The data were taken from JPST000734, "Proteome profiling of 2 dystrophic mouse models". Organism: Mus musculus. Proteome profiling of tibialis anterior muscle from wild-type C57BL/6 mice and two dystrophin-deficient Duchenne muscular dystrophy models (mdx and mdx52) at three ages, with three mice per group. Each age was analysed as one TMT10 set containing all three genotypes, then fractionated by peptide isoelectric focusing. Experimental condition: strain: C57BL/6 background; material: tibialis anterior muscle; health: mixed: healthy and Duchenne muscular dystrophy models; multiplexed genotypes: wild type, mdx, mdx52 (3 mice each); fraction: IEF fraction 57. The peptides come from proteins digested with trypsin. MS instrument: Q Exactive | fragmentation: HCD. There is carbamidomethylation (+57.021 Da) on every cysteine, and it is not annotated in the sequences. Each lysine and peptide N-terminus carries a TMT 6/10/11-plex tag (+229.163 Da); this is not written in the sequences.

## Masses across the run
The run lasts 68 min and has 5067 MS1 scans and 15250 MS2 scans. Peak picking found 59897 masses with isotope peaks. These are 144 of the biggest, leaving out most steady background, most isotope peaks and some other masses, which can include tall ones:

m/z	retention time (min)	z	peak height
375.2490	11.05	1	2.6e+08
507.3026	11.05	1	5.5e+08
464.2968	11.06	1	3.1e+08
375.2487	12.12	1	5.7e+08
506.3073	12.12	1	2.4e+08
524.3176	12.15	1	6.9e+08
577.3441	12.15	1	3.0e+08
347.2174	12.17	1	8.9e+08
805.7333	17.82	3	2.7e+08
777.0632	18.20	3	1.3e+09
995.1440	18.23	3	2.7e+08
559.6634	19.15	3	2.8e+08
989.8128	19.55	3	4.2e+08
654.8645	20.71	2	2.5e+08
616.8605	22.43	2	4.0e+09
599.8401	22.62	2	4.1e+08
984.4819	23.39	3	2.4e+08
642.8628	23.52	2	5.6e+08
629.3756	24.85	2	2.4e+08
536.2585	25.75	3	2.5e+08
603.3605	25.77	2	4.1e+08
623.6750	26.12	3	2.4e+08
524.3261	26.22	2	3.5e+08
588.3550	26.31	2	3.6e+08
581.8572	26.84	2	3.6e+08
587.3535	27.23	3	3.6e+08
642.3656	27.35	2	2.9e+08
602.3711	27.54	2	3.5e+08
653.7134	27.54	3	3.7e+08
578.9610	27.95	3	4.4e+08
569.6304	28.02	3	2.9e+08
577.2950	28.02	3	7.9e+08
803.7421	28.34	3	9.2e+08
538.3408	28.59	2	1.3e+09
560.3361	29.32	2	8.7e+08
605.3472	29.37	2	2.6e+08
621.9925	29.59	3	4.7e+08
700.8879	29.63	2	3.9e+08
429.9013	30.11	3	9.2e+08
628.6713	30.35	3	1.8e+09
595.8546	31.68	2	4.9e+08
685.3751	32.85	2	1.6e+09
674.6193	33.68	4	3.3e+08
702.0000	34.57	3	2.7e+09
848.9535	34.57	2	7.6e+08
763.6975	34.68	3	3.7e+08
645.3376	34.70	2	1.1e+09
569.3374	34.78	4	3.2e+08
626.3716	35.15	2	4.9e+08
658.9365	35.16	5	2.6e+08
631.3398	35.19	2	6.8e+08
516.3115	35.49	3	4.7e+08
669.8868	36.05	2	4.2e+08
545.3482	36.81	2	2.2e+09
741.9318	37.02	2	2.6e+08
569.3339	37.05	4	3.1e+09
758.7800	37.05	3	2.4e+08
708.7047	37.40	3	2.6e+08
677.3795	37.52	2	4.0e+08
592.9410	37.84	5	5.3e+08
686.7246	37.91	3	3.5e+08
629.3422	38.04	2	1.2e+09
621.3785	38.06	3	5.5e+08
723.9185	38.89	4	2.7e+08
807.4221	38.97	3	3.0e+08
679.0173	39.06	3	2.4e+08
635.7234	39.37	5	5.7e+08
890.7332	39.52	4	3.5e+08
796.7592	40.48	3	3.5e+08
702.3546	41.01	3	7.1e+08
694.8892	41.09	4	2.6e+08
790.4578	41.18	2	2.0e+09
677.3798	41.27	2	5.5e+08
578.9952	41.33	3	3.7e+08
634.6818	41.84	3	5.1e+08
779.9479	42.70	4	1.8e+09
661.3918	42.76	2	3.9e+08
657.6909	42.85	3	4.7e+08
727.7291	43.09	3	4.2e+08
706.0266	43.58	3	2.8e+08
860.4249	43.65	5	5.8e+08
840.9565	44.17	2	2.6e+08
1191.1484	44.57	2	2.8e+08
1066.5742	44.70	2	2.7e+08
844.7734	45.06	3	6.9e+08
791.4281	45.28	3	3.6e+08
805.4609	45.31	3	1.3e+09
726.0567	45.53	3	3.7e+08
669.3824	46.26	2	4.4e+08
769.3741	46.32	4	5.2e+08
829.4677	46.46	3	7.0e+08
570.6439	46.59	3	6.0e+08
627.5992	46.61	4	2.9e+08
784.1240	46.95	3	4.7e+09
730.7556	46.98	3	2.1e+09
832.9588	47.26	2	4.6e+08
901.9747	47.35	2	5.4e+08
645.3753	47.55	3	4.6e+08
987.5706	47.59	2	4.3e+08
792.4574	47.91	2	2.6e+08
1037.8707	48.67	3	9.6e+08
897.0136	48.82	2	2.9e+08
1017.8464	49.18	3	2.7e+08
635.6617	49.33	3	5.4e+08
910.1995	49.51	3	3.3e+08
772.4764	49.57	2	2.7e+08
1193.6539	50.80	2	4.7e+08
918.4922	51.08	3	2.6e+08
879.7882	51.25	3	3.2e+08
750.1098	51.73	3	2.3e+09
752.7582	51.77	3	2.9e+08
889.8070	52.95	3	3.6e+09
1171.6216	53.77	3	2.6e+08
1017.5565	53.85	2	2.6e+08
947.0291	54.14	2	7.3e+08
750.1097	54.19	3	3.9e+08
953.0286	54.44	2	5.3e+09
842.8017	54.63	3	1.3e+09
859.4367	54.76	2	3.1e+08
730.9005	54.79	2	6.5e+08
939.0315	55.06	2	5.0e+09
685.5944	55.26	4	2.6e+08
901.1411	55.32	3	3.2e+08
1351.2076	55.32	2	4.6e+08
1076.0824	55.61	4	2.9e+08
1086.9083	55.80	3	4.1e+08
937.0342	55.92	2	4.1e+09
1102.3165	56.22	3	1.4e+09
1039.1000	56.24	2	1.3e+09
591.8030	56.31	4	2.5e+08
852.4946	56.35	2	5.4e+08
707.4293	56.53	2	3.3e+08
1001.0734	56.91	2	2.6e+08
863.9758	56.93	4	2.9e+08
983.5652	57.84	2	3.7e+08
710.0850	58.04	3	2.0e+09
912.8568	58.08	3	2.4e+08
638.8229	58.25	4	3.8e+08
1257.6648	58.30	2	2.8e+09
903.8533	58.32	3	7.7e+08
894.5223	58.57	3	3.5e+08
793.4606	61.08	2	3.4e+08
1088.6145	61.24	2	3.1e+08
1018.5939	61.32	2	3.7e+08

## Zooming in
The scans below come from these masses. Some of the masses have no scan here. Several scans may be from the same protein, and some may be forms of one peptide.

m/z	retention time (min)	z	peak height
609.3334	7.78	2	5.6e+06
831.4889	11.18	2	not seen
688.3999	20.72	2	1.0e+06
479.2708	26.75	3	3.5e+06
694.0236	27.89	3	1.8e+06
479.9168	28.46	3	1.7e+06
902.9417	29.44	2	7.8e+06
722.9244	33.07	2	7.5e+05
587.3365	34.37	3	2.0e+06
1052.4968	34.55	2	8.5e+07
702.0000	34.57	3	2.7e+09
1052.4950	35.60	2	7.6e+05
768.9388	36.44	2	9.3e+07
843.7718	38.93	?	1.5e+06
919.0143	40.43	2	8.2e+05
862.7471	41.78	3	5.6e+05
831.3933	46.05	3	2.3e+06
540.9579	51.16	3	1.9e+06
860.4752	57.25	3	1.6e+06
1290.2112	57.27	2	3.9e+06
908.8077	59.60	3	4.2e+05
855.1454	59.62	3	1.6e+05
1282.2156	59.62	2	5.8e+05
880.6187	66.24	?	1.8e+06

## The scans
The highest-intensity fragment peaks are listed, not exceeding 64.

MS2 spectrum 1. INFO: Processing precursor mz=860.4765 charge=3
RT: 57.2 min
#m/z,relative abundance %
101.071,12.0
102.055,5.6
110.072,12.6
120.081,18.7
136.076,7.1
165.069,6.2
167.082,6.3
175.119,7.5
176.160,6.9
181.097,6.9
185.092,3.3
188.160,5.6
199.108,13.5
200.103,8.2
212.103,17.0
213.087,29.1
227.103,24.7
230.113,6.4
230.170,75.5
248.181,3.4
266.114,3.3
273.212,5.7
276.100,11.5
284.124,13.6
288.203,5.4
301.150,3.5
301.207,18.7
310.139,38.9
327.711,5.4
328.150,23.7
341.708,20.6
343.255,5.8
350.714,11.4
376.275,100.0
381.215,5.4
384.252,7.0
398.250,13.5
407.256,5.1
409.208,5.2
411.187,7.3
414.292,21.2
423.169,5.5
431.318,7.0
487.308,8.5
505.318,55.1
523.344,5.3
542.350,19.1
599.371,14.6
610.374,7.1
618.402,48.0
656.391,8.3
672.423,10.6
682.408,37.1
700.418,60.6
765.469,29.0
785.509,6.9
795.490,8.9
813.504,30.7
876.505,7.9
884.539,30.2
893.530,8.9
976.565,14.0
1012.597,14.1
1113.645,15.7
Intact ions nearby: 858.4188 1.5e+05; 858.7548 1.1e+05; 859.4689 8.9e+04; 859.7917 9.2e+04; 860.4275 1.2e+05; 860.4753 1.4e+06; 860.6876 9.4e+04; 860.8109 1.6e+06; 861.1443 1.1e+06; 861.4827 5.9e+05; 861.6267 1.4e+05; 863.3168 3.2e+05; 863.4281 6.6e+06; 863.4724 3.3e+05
ID: ALQGTIAQTPETVM(ox)QFLEK
Estimated probability: 99%
Alternative assignments: none
What each peak is: 376.275: y1, 505.318: y2, 618.402: y3, 765.469: y4, 893.530: y5, 301.207: b1, 414.292: b2, 542.350: b3, 599.371: b4, 700.418: b5, 813.504: b6, 884.539: b7, 1012.597: b8, 1113.645: b9, 487.308: y2-H2O, 876.505: y5-NH3, 976.565: y6-CH4SO, 682.408: b5-H2O, 795.490: b6-H2O, 273.212: a1, 672.423: a5, 785.509: a6, 181.097: internal TP-H2O, 199.108: internal TP, 200.103: internal AQ, 212.103: internal QT-H2O, 227.103: internal PE, 230.113: internal QT, 276.100: internal M(ox)Q, 301.150: internal AQT, 310.139: internal TPE-H2O, 328.150: internal TPE, 423.169: internal M(ox)QF, 101.071: imm(Q), 102.055: imm(E), 120.081: imm(F), 230.170: whole tag

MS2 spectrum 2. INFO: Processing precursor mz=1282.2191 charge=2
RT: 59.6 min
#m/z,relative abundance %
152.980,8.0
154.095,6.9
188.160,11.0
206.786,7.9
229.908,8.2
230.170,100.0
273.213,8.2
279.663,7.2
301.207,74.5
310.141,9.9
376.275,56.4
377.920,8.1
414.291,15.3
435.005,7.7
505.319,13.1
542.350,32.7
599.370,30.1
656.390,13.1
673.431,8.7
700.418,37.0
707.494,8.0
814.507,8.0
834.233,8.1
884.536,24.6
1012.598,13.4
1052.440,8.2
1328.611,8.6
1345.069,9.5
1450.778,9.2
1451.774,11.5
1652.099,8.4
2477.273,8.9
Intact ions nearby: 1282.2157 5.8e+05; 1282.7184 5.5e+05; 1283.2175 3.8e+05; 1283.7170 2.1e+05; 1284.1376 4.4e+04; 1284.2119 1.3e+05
Compared with scan 1, this peptide measures about 15.98 Da lighter. The peaks in common include that scan's b2, b3, b4, b5, b7, b8, y1 and y2.
ID: ALQGTIAQTPETVMQFLEK
Estimated probability: 99%
Alternative assignments: none
What each peak is: 376.275: y1, 505.319: y2, 1450.778: y10, 301.207: b1, 414.291: b2, 542.350: b3, 599.370: b4, 700.418: b5, 884.536: b7, 1012.598: b8, 273.213: a1, 230.170: whole tag, 1451.774: y10 M+1

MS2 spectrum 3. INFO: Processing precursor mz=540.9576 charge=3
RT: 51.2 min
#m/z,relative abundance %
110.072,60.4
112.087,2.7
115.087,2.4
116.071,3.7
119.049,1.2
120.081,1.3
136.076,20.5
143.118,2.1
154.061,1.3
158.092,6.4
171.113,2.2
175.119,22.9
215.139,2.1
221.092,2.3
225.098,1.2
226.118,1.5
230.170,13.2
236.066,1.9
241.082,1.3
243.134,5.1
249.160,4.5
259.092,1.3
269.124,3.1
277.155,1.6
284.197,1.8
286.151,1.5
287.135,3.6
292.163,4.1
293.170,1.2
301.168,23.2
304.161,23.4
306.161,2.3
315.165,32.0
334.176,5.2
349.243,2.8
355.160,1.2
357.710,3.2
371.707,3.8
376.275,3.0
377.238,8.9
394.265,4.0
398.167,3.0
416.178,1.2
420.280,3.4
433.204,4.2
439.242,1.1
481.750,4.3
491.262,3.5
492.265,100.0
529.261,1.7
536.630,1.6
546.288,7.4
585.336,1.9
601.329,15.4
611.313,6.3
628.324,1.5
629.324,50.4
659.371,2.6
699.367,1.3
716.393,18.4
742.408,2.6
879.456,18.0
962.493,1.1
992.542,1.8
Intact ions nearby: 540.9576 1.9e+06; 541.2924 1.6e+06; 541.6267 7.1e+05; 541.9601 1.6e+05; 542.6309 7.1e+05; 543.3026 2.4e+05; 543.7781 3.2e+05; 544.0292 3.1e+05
ID: FDHLYGILEER
Estimated probability: 99%
Alternative assignments: none
What each peak is: 175.119: y1, 304.161: y2, 433.204: y3, 546.288: y4, 659.371: y5, 716.393: y6, 879.456: y7, 992.542: y8, 377.238: b1, 492.265: b2, 629.324: b3, 315.165: b3++, 742.408: b4, 371.707: b4++, 962.493: b6, 481.750: b6++, 158.092: y1-NH3, 286.151: y2-H2O, 287.135: y2-NH3, 416.178: y3-NH3, 529.261: y4-NH3, 699.367: y6-NH3, 611.313: b3-H2O, 306.161: b3-H2O++, 349.243: a1, 601.329: a3, 143.118: internal GI-CO, 171.113: internal GI, 215.139: internal LE-CO, 221.092: internal YG, 241.082: internal EE-H2O, 243.134: internal LE, 249.160: internal LY-CO, 259.092: internal EE, 277.155: internal LY, 284.197: internal GIL, 334.176: internal LYG, 110.072: imm(H), 112.087: imm(R-NH3), 120.081: imm(F), 136.076: imm(Y), 230.170: whole tag

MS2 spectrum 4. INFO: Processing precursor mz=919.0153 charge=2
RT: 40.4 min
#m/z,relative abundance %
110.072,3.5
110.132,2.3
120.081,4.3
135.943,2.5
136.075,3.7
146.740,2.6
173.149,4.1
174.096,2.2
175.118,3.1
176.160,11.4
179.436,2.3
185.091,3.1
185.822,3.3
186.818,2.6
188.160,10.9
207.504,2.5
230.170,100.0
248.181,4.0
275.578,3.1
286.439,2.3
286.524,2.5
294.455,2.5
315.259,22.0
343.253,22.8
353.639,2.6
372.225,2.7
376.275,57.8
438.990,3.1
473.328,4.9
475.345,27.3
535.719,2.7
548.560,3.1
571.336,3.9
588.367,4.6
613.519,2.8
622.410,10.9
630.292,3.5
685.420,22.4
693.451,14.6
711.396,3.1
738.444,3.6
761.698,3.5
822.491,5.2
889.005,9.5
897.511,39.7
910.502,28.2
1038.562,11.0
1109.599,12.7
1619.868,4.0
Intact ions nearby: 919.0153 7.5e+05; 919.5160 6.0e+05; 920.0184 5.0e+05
ID: IN(deam)NRASEEAFVK
Estimated probability: 50%
Alternative assignments: INN(deam)RASEEAFVK (confidence 40%)
What each peak is, taking the likeliest candidate: 376.275: y1, 475.345: y2, 622.410: y3, 693.451: y4, 822.491: y5, 1038.562: y7, 1109.599: y8, 343.253: b1, 711.396: b4-NH3, 315.259: a1, 910.502: parent-NH3++, 120.081: imm(F), 230.170: whole tag

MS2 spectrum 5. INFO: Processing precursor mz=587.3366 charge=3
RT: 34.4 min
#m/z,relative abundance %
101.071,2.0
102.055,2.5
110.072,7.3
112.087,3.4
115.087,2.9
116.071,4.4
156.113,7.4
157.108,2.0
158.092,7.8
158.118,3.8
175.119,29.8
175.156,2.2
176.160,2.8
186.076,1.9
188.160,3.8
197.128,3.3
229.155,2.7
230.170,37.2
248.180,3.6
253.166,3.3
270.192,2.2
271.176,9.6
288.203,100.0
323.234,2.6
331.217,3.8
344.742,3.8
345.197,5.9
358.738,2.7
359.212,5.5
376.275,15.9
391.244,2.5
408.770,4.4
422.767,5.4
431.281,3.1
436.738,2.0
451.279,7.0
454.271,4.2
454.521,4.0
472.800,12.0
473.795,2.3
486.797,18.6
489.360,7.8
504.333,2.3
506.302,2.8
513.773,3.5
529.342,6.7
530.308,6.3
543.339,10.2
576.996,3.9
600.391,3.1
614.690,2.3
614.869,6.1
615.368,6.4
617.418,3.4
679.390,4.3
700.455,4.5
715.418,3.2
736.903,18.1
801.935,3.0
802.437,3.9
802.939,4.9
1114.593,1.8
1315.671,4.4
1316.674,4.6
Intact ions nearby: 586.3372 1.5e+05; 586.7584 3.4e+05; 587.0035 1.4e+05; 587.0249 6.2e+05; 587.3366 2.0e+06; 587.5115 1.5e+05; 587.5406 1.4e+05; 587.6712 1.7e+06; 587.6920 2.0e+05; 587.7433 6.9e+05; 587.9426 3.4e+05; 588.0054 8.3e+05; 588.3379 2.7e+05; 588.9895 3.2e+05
ID: EKQQLE(me)EDLR
Estimated probability: 80%
Alternative assignments: EKQQLEE(me)DLR (confidence 10%)
What each peak is, taking the likeliest candidate: 175.119: y1, 288.203: y2, 359.212: b1, 358.738: b2++, 422.767: b3++, 486.797: b4++, 543.339: b5++, 614.869: b6++, 679.390: b7++, 736.903: b8++, 157.108: y1-H2O, 158.092: y1-NH3, 270.192: y2-H2O, 271.176: y2-NH3, 331.217: a1, 101.071: imm(Q), 102.055: imm(E), 112.087: imm(R-NH3), 230.170: whole tag, 615.368: b6++ M+1

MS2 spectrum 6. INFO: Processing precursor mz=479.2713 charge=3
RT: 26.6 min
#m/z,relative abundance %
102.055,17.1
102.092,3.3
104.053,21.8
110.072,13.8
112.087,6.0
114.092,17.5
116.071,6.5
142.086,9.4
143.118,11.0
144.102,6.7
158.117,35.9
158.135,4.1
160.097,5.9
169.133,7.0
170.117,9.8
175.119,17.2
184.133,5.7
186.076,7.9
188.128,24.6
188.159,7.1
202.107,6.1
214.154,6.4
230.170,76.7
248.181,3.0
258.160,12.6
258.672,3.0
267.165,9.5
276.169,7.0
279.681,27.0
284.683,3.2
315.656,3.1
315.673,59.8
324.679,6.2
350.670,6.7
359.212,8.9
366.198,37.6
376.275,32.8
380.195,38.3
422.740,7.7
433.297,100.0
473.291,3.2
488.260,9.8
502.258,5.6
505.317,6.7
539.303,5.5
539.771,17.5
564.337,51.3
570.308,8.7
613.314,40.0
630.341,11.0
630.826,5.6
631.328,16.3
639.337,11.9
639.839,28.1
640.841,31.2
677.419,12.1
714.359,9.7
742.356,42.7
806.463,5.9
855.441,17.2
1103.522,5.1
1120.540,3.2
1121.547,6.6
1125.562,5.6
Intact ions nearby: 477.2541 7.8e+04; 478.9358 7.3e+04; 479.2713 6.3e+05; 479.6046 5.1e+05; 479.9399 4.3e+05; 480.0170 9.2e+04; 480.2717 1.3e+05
ID: ERDELMGK
Estimated probability: 99%
Alternative assignments: none
What each peak is: 376.275: y1, 433.297: y2, 564.337: y3, 677.419: y4, 806.463: y5, 539.303: y7++, 359.212: b1, 258.160: b2++, 630.341: b3, 315.673: b3++, 380.195: b4++, 502.258: b6++, 613.314: b3-NH3, 742.356: b4-NH3, 855.441: b5-NH3, 102.055: imm(E), 104.053: imm(M), 112.087: imm(R-NH3), 230.170: whole tag

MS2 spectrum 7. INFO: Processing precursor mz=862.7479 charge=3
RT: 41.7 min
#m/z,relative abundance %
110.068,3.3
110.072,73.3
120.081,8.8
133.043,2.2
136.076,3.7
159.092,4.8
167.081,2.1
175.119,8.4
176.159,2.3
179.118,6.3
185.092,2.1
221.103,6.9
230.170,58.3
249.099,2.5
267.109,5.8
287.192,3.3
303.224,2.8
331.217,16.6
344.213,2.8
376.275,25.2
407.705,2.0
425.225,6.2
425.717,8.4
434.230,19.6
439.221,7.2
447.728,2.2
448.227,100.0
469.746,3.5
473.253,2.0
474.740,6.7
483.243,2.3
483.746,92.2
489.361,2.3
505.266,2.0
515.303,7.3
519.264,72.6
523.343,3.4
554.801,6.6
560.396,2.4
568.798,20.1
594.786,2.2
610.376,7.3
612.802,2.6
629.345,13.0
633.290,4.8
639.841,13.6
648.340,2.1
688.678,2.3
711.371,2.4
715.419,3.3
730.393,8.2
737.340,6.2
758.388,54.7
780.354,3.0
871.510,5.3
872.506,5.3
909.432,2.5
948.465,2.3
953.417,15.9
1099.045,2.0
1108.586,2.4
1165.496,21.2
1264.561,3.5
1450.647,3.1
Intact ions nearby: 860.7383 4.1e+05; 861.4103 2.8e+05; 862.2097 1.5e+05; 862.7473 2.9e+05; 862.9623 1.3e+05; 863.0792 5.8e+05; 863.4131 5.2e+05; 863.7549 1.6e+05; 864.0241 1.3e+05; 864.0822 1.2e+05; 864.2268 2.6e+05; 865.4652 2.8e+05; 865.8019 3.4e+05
ID: TPSNEHAAVWVPDSEATVCMR
Estimated probability: 99%
Alternative assignments: none
What each peak is: 175.119: y1, 737.340: y6, 953.417: y8, 1165.496: y10, 1264.561: y11, 1450.647: y12, 331.217: b1, 515.303: b3, 629.345: b4, 758.388: b5, 448.227: b6++, 483.746: b7++, 519.264: b8++, 568.798: b9++, 711.371: b11++, 439.221: b6-H2O++, 948.465: b7-H2O, 474.740: b7-H2O++, 303.224: a1, 730.393: a5, 167.081: internal PS-H2O, 185.092: internal PS, 249.099: internal EH-H2O, 267.109: internal EH, 110.072: imm(H), 133.043: imm(C(cam)), 159.092: imm(W), 230.170: whole tag

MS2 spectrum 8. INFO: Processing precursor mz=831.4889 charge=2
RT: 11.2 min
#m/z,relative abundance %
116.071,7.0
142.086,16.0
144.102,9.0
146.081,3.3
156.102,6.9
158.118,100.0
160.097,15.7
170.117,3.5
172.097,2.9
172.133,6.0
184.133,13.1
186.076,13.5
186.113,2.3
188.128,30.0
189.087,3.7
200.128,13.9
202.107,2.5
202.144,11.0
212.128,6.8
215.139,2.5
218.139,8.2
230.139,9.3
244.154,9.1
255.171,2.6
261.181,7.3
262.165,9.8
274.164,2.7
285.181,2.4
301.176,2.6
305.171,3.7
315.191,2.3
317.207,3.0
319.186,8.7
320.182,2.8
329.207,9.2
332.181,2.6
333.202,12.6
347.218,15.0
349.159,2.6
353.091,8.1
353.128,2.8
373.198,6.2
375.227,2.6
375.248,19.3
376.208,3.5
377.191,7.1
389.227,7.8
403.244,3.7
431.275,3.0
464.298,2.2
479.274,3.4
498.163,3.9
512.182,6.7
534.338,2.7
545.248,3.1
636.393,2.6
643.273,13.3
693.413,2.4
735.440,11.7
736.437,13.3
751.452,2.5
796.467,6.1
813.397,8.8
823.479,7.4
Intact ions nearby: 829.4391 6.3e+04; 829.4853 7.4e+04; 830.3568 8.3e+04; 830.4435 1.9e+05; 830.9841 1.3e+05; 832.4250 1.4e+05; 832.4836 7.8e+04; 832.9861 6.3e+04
ID: not identified

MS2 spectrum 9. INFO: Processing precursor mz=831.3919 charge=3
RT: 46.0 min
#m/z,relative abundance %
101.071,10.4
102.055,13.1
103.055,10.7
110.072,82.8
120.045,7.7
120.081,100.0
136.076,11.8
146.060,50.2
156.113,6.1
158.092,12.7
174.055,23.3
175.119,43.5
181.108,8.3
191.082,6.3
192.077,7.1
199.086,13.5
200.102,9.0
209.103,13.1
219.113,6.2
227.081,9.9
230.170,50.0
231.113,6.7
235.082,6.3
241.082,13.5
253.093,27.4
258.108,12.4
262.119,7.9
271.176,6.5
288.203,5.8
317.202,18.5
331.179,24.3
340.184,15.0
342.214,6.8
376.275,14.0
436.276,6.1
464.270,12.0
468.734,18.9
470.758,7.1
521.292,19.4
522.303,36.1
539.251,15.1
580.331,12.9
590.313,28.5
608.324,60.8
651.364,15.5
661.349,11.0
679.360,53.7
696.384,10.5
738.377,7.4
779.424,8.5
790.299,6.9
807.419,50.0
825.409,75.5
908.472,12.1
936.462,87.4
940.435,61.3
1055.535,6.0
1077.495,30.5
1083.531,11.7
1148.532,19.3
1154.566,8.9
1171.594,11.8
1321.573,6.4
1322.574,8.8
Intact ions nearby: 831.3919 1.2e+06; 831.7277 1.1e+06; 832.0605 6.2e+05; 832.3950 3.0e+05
ID: SFGSAQEFAW(kyn)AHDSSEYAIR
Estimated probability: 90%
Alternative assignments: none
What each peak is: 175.119: y1, 288.203: y2, 522.303: y4, 738.377: y6, 825.409: y7, 940.435: y8, 1077.495: y9, 539.251: y9++, 1148.532: y10, 317.202: b1, 464.270: b2, 521.292: b3, 608.324: b4, 679.360: b5, 807.419: b6, 936.462: b7, 1083.531: b8, 1154.566: b9, 158.092: y1-NH3, 271.176: y2-NH3, 342.214: y3-NH3, 1321.573: y11-NH3, 590.313: b4-H2O, 661.349: b5-H2O, 436.276: a2, 580.331: a4, 651.364: a5, 779.424: a6, 908.472: a7, 1055.535: a8, 181.108: internal AH-CO, 200.102: internal AQ, 209.103: internal AH, 219.113: internal FA, 253.093: internal HD, 258.108: internal QE, 262.119: internal AW(kyn), 101.071: imm(Q), 102.055: imm(E), 110.072: imm(H), 120.081: imm(F), 136.076: imm(Y), 230.170: whole tag, 1322.574: y11-NH3 M+1

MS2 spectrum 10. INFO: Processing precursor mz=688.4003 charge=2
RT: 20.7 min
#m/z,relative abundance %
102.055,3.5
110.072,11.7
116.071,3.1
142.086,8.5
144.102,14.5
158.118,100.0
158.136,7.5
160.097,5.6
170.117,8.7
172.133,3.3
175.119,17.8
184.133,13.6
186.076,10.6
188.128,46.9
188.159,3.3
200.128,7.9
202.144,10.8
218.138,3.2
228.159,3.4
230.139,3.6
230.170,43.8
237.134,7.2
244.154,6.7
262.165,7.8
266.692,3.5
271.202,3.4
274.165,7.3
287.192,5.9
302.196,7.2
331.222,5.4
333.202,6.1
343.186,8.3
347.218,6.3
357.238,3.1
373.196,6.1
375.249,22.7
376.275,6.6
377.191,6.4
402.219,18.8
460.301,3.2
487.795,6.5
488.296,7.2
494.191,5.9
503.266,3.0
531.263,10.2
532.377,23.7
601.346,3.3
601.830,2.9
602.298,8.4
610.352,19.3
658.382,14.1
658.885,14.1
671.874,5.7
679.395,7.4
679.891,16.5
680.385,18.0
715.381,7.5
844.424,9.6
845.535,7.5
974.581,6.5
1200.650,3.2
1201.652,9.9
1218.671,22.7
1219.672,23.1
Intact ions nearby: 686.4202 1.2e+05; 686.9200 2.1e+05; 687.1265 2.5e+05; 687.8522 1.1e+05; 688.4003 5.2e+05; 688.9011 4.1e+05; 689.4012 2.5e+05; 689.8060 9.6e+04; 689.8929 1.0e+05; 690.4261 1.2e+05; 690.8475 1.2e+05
ID: GDEALEKR
Estimated probability: 99%
Alternative assignments: none
What each peak is: 175.119: y1, 532.377: y2, 845.535: y5, 974.581: y6, 487.795: y6++, 287.192: b1, 402.219: b2, 531.263: b3, 602.298: b4, 715.381: b5, 844.424: b6, 601.346: b7++, 503.266: a3, 679.395: parent-H2O++, 679.891: parent-NH3++, 102.055: imm(E), 230.170: whole tag, 488.296: y6++ M+1

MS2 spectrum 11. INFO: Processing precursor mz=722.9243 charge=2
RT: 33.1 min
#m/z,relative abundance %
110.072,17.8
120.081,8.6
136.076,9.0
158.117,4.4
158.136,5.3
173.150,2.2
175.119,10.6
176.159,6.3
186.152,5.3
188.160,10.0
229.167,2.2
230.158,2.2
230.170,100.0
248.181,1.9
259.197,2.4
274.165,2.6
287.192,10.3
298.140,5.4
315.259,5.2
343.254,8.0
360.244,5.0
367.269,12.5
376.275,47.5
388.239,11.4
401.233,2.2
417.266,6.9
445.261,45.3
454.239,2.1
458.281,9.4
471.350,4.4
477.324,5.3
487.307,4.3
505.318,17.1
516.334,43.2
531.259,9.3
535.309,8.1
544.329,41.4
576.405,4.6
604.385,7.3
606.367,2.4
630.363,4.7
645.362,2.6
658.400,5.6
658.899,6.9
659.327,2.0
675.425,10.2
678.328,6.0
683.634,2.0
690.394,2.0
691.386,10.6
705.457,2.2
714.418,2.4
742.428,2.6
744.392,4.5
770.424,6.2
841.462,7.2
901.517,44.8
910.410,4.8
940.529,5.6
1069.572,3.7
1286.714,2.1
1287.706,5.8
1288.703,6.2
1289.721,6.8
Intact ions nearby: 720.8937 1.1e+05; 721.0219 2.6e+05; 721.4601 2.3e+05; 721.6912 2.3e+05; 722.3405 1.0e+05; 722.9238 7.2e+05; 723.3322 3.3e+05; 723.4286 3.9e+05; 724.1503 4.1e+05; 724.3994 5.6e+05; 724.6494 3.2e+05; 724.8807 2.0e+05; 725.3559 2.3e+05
ID: GTGVPEAVEK
Estimated probability: 99%
Alternative assignments: none
What each peak is: 376.275: y1, 505.318: y2, 604.385: y3, 675.425: y4, 901.517: y6, 287.192: b1, 388.239: b2, 445.261: b3, 544.329: b4, 770.424: b6, 841.462: b7, 940.529: b8, 1069.572: b9, 487.307: y2-H2O, 658.400: y4-NH3, 259.197: a1, 360.244: a2, 417.266: a3, 516.334: a4, 742.428: a6, 298.140: internal PEA, 230.170: whole tag

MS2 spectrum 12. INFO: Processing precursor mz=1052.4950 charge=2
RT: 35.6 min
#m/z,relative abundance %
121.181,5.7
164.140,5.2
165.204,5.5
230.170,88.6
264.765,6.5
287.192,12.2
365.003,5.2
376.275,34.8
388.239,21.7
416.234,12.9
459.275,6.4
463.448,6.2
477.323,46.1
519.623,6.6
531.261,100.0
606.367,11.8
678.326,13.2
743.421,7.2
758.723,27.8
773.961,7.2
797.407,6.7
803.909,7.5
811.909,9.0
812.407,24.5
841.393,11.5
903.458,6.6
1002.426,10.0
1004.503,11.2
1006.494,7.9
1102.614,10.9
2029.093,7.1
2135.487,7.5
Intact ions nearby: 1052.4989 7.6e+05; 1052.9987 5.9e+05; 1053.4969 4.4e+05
ID: GEDFYCVTCHETK
Estimated probability: 99%
Alternative assignments: none
What each peak is: 376.275: y1, 477.323: y2, 606.367: y3, 743.421: y4, 903.458: y5, 1004.503: y6, 287.192: b1, 416.234: b2, 531.261: b3, 678.326: b4, 841.393: b5, 388.239: a2, 230.170: whole tag

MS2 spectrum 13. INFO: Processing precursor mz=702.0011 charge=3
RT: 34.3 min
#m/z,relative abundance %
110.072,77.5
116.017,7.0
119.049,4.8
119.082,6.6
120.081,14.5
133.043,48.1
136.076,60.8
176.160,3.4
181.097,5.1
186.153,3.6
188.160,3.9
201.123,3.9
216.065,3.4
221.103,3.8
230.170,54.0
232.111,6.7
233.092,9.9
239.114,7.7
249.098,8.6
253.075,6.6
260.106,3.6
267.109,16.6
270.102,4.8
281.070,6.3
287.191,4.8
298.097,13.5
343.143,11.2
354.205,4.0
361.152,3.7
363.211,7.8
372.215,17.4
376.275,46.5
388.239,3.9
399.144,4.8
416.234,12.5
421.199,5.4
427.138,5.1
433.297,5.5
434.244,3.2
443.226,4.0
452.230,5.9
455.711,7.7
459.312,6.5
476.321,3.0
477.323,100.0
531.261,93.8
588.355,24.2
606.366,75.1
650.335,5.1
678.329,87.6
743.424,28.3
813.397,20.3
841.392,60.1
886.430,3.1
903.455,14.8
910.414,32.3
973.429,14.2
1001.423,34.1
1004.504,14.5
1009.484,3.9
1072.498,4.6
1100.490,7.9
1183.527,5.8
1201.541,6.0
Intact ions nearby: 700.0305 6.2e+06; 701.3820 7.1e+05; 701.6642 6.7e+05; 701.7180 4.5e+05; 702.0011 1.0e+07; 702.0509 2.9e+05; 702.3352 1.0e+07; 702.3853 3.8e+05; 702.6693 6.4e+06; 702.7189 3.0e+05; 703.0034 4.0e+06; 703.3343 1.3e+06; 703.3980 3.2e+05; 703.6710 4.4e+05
Same neutral mass as scan 12, in a different charge state. Recurring here: scan 12's b4, b5, y1, y2, y3, y4, y5 and y6.
ID: GEDFYCVTCHETK
Estimated probability: 99%
Alternative assignments: none
What each peak is: 376.275: y1, 477.323: y2, 606.366: y3, 743.424: y4, 372.215: y4++, 903.455: y5, 452.230: y5++, 1004.504: y6, 287.191: b1, 416.234: b2, 531.261: b3, 678.329: b4, 841.392: b5, 1001.423: b6, 1100.490: b7, 1201.541: b8, 459.312: y2-H2O, 588.355: y3-H2O, 363.211: y4-H2O++, 886.430: y5-NH3, 443.226: y5-H2O++, 1183.527: b8-H2O, 388.239: a2, 650.335: a4, 813.397: a5, 973.429: a6, 1072.498: a7, 201.123: internal VT, 232.111: internal CV-CO, 239.114: internal HE-CO, 249.098: internal HE-H2O, 260.106: internal CV, 267.109: internal HE, 270.102: internal CH-CO, 298.097: internal CH, 343.143: internal CVT-H2O, 361.152: internal CVT, 399.144: internal TCH, 427.138: internal CHE, 110.072: imm(H), 120.081: imm(F), 133.043: imm(C(cam)), 136.076: imm(Y), 230.170: whole tag

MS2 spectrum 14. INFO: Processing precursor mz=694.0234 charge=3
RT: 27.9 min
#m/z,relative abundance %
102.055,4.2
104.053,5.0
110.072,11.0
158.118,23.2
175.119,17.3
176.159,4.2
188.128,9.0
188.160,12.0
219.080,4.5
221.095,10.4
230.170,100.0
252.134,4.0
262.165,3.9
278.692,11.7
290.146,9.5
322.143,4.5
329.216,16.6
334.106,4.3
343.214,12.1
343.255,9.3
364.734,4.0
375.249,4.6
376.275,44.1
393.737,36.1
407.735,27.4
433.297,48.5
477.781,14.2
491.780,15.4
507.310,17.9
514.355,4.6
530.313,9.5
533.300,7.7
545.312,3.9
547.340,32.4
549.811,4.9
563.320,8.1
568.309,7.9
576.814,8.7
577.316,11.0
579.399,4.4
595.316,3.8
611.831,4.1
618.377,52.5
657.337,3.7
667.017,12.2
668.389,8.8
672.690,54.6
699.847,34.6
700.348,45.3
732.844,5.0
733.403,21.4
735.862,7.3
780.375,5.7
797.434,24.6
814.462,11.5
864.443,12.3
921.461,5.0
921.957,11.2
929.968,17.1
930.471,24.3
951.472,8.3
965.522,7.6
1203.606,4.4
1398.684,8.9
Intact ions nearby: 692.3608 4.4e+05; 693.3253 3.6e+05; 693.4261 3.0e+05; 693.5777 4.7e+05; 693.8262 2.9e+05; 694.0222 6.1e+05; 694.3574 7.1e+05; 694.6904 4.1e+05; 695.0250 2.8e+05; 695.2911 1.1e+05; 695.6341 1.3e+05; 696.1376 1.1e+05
ID: LGREEPAM(ox)SMDANGK
Estimated probability: 99%
Alternative assignments: none
What each peak is: 376.275: y1, 433.297: y2, 547.340: y3, 618.377: y4, 733.403: y5, 864.443: y6, 951.472: y7, 343.255: b1, 278.692: b3++, 343.214: b4++, 814.462: b5, 407.735: b5++, 491.780: b7++, 530.313: y3-NH3, 668.389: b4-NH3, 797.434: b5-NH3, 965.522: b7-NH3, 1398.684: b11-CH4SO, 672.690: parent-CH4SO+++, 334.106: internal SMD, 102.055: imm(E), 104.053: imm(M), 230.170: whole tag

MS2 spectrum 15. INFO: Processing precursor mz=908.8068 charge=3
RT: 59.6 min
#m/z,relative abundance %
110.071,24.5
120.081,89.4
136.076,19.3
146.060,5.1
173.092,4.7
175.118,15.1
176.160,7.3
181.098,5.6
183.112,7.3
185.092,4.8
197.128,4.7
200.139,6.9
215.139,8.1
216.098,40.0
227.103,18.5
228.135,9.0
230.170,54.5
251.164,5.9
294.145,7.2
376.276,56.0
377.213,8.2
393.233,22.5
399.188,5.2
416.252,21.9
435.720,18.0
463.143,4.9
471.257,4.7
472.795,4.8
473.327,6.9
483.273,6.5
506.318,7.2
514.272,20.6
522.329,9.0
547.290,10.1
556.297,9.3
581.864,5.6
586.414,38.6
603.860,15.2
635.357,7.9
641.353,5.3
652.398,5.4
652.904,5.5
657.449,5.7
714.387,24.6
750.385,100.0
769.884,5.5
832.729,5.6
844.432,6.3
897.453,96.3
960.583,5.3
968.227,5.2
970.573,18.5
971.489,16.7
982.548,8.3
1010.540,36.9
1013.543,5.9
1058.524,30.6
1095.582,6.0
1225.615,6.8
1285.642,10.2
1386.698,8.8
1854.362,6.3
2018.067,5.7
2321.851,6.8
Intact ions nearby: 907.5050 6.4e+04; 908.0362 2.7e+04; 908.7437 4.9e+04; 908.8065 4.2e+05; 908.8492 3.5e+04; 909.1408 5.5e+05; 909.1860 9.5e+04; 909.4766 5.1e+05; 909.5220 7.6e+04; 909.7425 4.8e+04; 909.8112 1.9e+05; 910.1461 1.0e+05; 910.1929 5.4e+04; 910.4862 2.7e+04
ID: YLEDFITNITNISQETVHTTR
Estimated probability: 99%
Alternative assignments: none
What each peak is: 175.118: y1, 377.213: y3, 514.272: y4, 714.387: y6, 971.489: y8, 1058.524: y9, 1285.642: y11, 1386.698: y12, 393.233: b1, 506.318: b2, 635.357: b3, 750.385: b4, 897.453: b5, 1010.540: b6, 982.548: a6, 197.128: internal IT-H2O, 200.139: internal NI-CO, 215.139: internal IT, 216.098: internal TN, 228.135: internal NI, 110.071: imm(H), 120.081: imm(F), 136.076: imm(Y), 230.170: whole tag

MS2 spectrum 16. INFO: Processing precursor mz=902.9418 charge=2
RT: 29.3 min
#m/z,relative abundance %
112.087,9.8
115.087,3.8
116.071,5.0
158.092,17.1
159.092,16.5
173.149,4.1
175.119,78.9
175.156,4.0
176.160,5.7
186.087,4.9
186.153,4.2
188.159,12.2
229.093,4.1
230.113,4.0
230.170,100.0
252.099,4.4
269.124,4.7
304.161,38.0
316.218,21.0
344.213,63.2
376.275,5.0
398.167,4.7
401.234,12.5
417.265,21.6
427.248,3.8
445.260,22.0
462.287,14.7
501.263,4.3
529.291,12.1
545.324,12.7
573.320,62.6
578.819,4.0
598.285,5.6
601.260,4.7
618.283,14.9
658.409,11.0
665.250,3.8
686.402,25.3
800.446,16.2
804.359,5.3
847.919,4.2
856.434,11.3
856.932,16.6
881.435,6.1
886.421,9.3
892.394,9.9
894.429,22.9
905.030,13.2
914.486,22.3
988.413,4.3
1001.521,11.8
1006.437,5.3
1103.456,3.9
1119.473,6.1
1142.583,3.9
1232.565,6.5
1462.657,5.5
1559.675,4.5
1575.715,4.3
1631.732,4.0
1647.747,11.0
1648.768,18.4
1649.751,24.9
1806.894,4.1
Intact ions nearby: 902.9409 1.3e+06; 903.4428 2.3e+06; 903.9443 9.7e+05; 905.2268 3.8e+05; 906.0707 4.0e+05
ID: NTQINNSWGQEER
Estimated probability: 99%
Alternative assignments: none
What each peak is: 175.119: y1, 304.161: y2, 618.283: y5, 804.359: y6, 1119.473: y9, 1232.565: y10, 344.213: b1, 445.260: b2, 573.320: b3, 686.402: b4, 800.446: b5, 914.486: b6, 1001.521: b7, 158.092: y1-NH3, 601.260: y5-NH3, 988.413: y8-NH3, 427.248: b2-H2O, 316.218: a1, 417.265: a2, 545.324: a3, 658.409: a4, 894.429: parent-NH3++, 186.087: internal GQ, 229.093: internal NN, 230.113: internal TQ, 112.087: imm(R-NH3), 159.092: imm(W), 230.170: whole tag

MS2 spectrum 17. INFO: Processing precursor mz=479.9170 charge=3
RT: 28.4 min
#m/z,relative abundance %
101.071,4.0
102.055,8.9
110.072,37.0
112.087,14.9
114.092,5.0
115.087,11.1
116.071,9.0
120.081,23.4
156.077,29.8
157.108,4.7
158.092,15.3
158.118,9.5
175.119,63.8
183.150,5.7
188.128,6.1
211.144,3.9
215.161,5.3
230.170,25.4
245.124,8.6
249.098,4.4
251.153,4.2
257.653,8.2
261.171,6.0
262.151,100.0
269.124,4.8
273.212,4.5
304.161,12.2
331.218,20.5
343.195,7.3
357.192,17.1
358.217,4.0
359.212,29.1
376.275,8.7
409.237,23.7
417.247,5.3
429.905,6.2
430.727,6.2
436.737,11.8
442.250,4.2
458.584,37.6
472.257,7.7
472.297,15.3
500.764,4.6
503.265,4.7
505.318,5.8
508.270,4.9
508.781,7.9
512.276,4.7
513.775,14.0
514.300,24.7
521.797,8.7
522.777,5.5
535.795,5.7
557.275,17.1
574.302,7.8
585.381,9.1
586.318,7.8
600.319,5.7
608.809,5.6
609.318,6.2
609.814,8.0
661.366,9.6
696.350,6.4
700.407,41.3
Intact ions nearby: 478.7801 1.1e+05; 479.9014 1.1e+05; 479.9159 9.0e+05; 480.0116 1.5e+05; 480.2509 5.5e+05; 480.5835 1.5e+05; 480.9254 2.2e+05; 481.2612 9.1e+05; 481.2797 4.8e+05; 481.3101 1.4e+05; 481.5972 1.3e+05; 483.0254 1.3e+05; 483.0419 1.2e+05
ID: EM(ox)DRFPLER
Estimated probability: 99%
Alternative assignments: none
What each peak is: 175.119: y1, 304.161: y2, 417.247: y3, 514.300: y4, 257.653: y4++, 661.366: y5, 409.237: y6++, 359.212: b1, 157.108: y1-H2O, 158.092: y1-NH3, 442.250: b2-CH4SO, 557.275: b3-CH4SO, 331.218: a1, 458.584: parent-CH4SO+++, 102.055: imm(E), 112.087: imm(R-NH3), 120.081: imm(F), 230.170: whole tag

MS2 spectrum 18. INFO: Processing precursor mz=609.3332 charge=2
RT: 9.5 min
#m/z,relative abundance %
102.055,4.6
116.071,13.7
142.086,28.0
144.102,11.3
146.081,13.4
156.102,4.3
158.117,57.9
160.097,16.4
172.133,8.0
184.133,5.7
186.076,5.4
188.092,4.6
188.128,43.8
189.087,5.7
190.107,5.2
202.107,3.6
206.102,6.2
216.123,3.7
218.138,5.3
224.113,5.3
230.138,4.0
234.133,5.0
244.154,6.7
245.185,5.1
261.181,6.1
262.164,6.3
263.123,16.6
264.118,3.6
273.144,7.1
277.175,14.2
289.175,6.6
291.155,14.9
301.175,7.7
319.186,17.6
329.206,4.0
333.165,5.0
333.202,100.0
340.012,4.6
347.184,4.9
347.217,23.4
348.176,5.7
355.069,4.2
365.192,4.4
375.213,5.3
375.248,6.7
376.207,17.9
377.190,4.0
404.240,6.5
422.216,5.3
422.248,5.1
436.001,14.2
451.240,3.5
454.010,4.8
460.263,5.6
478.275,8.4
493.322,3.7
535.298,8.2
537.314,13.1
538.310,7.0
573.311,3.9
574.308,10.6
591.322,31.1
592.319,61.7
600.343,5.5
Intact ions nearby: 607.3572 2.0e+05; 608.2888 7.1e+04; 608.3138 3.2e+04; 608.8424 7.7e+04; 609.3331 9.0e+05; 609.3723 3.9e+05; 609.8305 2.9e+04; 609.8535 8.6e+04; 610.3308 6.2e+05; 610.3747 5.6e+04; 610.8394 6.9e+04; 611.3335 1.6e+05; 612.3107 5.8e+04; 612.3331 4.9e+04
ID: no peptide assigned

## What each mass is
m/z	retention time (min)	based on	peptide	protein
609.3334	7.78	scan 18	unlabelled	-
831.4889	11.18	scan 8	unlabelled	-
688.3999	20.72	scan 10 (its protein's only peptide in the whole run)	GDEALEKR	Psat1 (rests on one peptide)
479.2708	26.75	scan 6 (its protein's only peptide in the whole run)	ERDELMGK	Filip1 (rests on one peptide)
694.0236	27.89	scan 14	LGREEPAM(ox)SMDANGK	Copb2
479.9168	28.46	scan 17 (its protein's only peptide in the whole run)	EM(ox)DRFPLER	Mical2 (rests on one peptide)
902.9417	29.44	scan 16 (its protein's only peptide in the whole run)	NTQINNSWGQEER	Lgals9 (rests on one peptide)
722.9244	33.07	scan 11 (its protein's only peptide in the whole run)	GTGVPEAVEK	Setd6 (rests on one peptide)
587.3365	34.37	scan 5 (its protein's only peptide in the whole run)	EKQQLE(me)EDLR (site uncertain)	Cacna1s (rests on one peptide)
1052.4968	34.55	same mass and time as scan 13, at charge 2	GEDFYCVTCHETK	Fhl1
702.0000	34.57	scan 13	GEDFYCVTCHETK	Fhl1
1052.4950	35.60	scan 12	GEDFYCVTCHETK	Fhl1
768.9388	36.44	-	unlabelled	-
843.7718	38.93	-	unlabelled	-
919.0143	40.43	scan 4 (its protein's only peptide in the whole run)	IN(deam)NRASEEAFVK (uncertain)	Cltb (rests on one peptide)
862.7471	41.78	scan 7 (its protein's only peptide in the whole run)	TPSNEHAAVWVPDSEATVCMR	Plekhf2 (rests on one peptide)
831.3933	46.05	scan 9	SFGSAQEFAW(kyn)AHDSSEYAIR	Copb2
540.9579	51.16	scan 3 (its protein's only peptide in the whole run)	FDHLYGILEER	Trim55 (rests on one peptide)
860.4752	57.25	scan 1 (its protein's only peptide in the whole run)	ALQGTIAQTPETVM(ox)QFLEK	Mipep (rests on one peptide)
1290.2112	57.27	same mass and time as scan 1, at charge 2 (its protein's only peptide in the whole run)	ALQGTIAQTPETVM(ox)QFLEK	Mipep (rests on one peptide)
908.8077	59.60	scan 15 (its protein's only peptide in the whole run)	YLEDFITNITNISQETVHTTR	Exoc6 (rests on one peptide)
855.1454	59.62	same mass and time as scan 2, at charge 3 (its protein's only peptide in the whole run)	ALQGTIAQTPETVMQFLEK	Mipep (rests on one peptide)
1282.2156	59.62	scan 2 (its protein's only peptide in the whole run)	ALQGTIAQTPETVMQFLEK	Mipep (rests on one peptide)
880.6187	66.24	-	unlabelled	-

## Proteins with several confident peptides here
- Scans 9 and 14: 2 peptides of Coatomer subunit beta' (Copb2, O55029). These scans cover residues 299-313 and 387-406 of its 905 residues.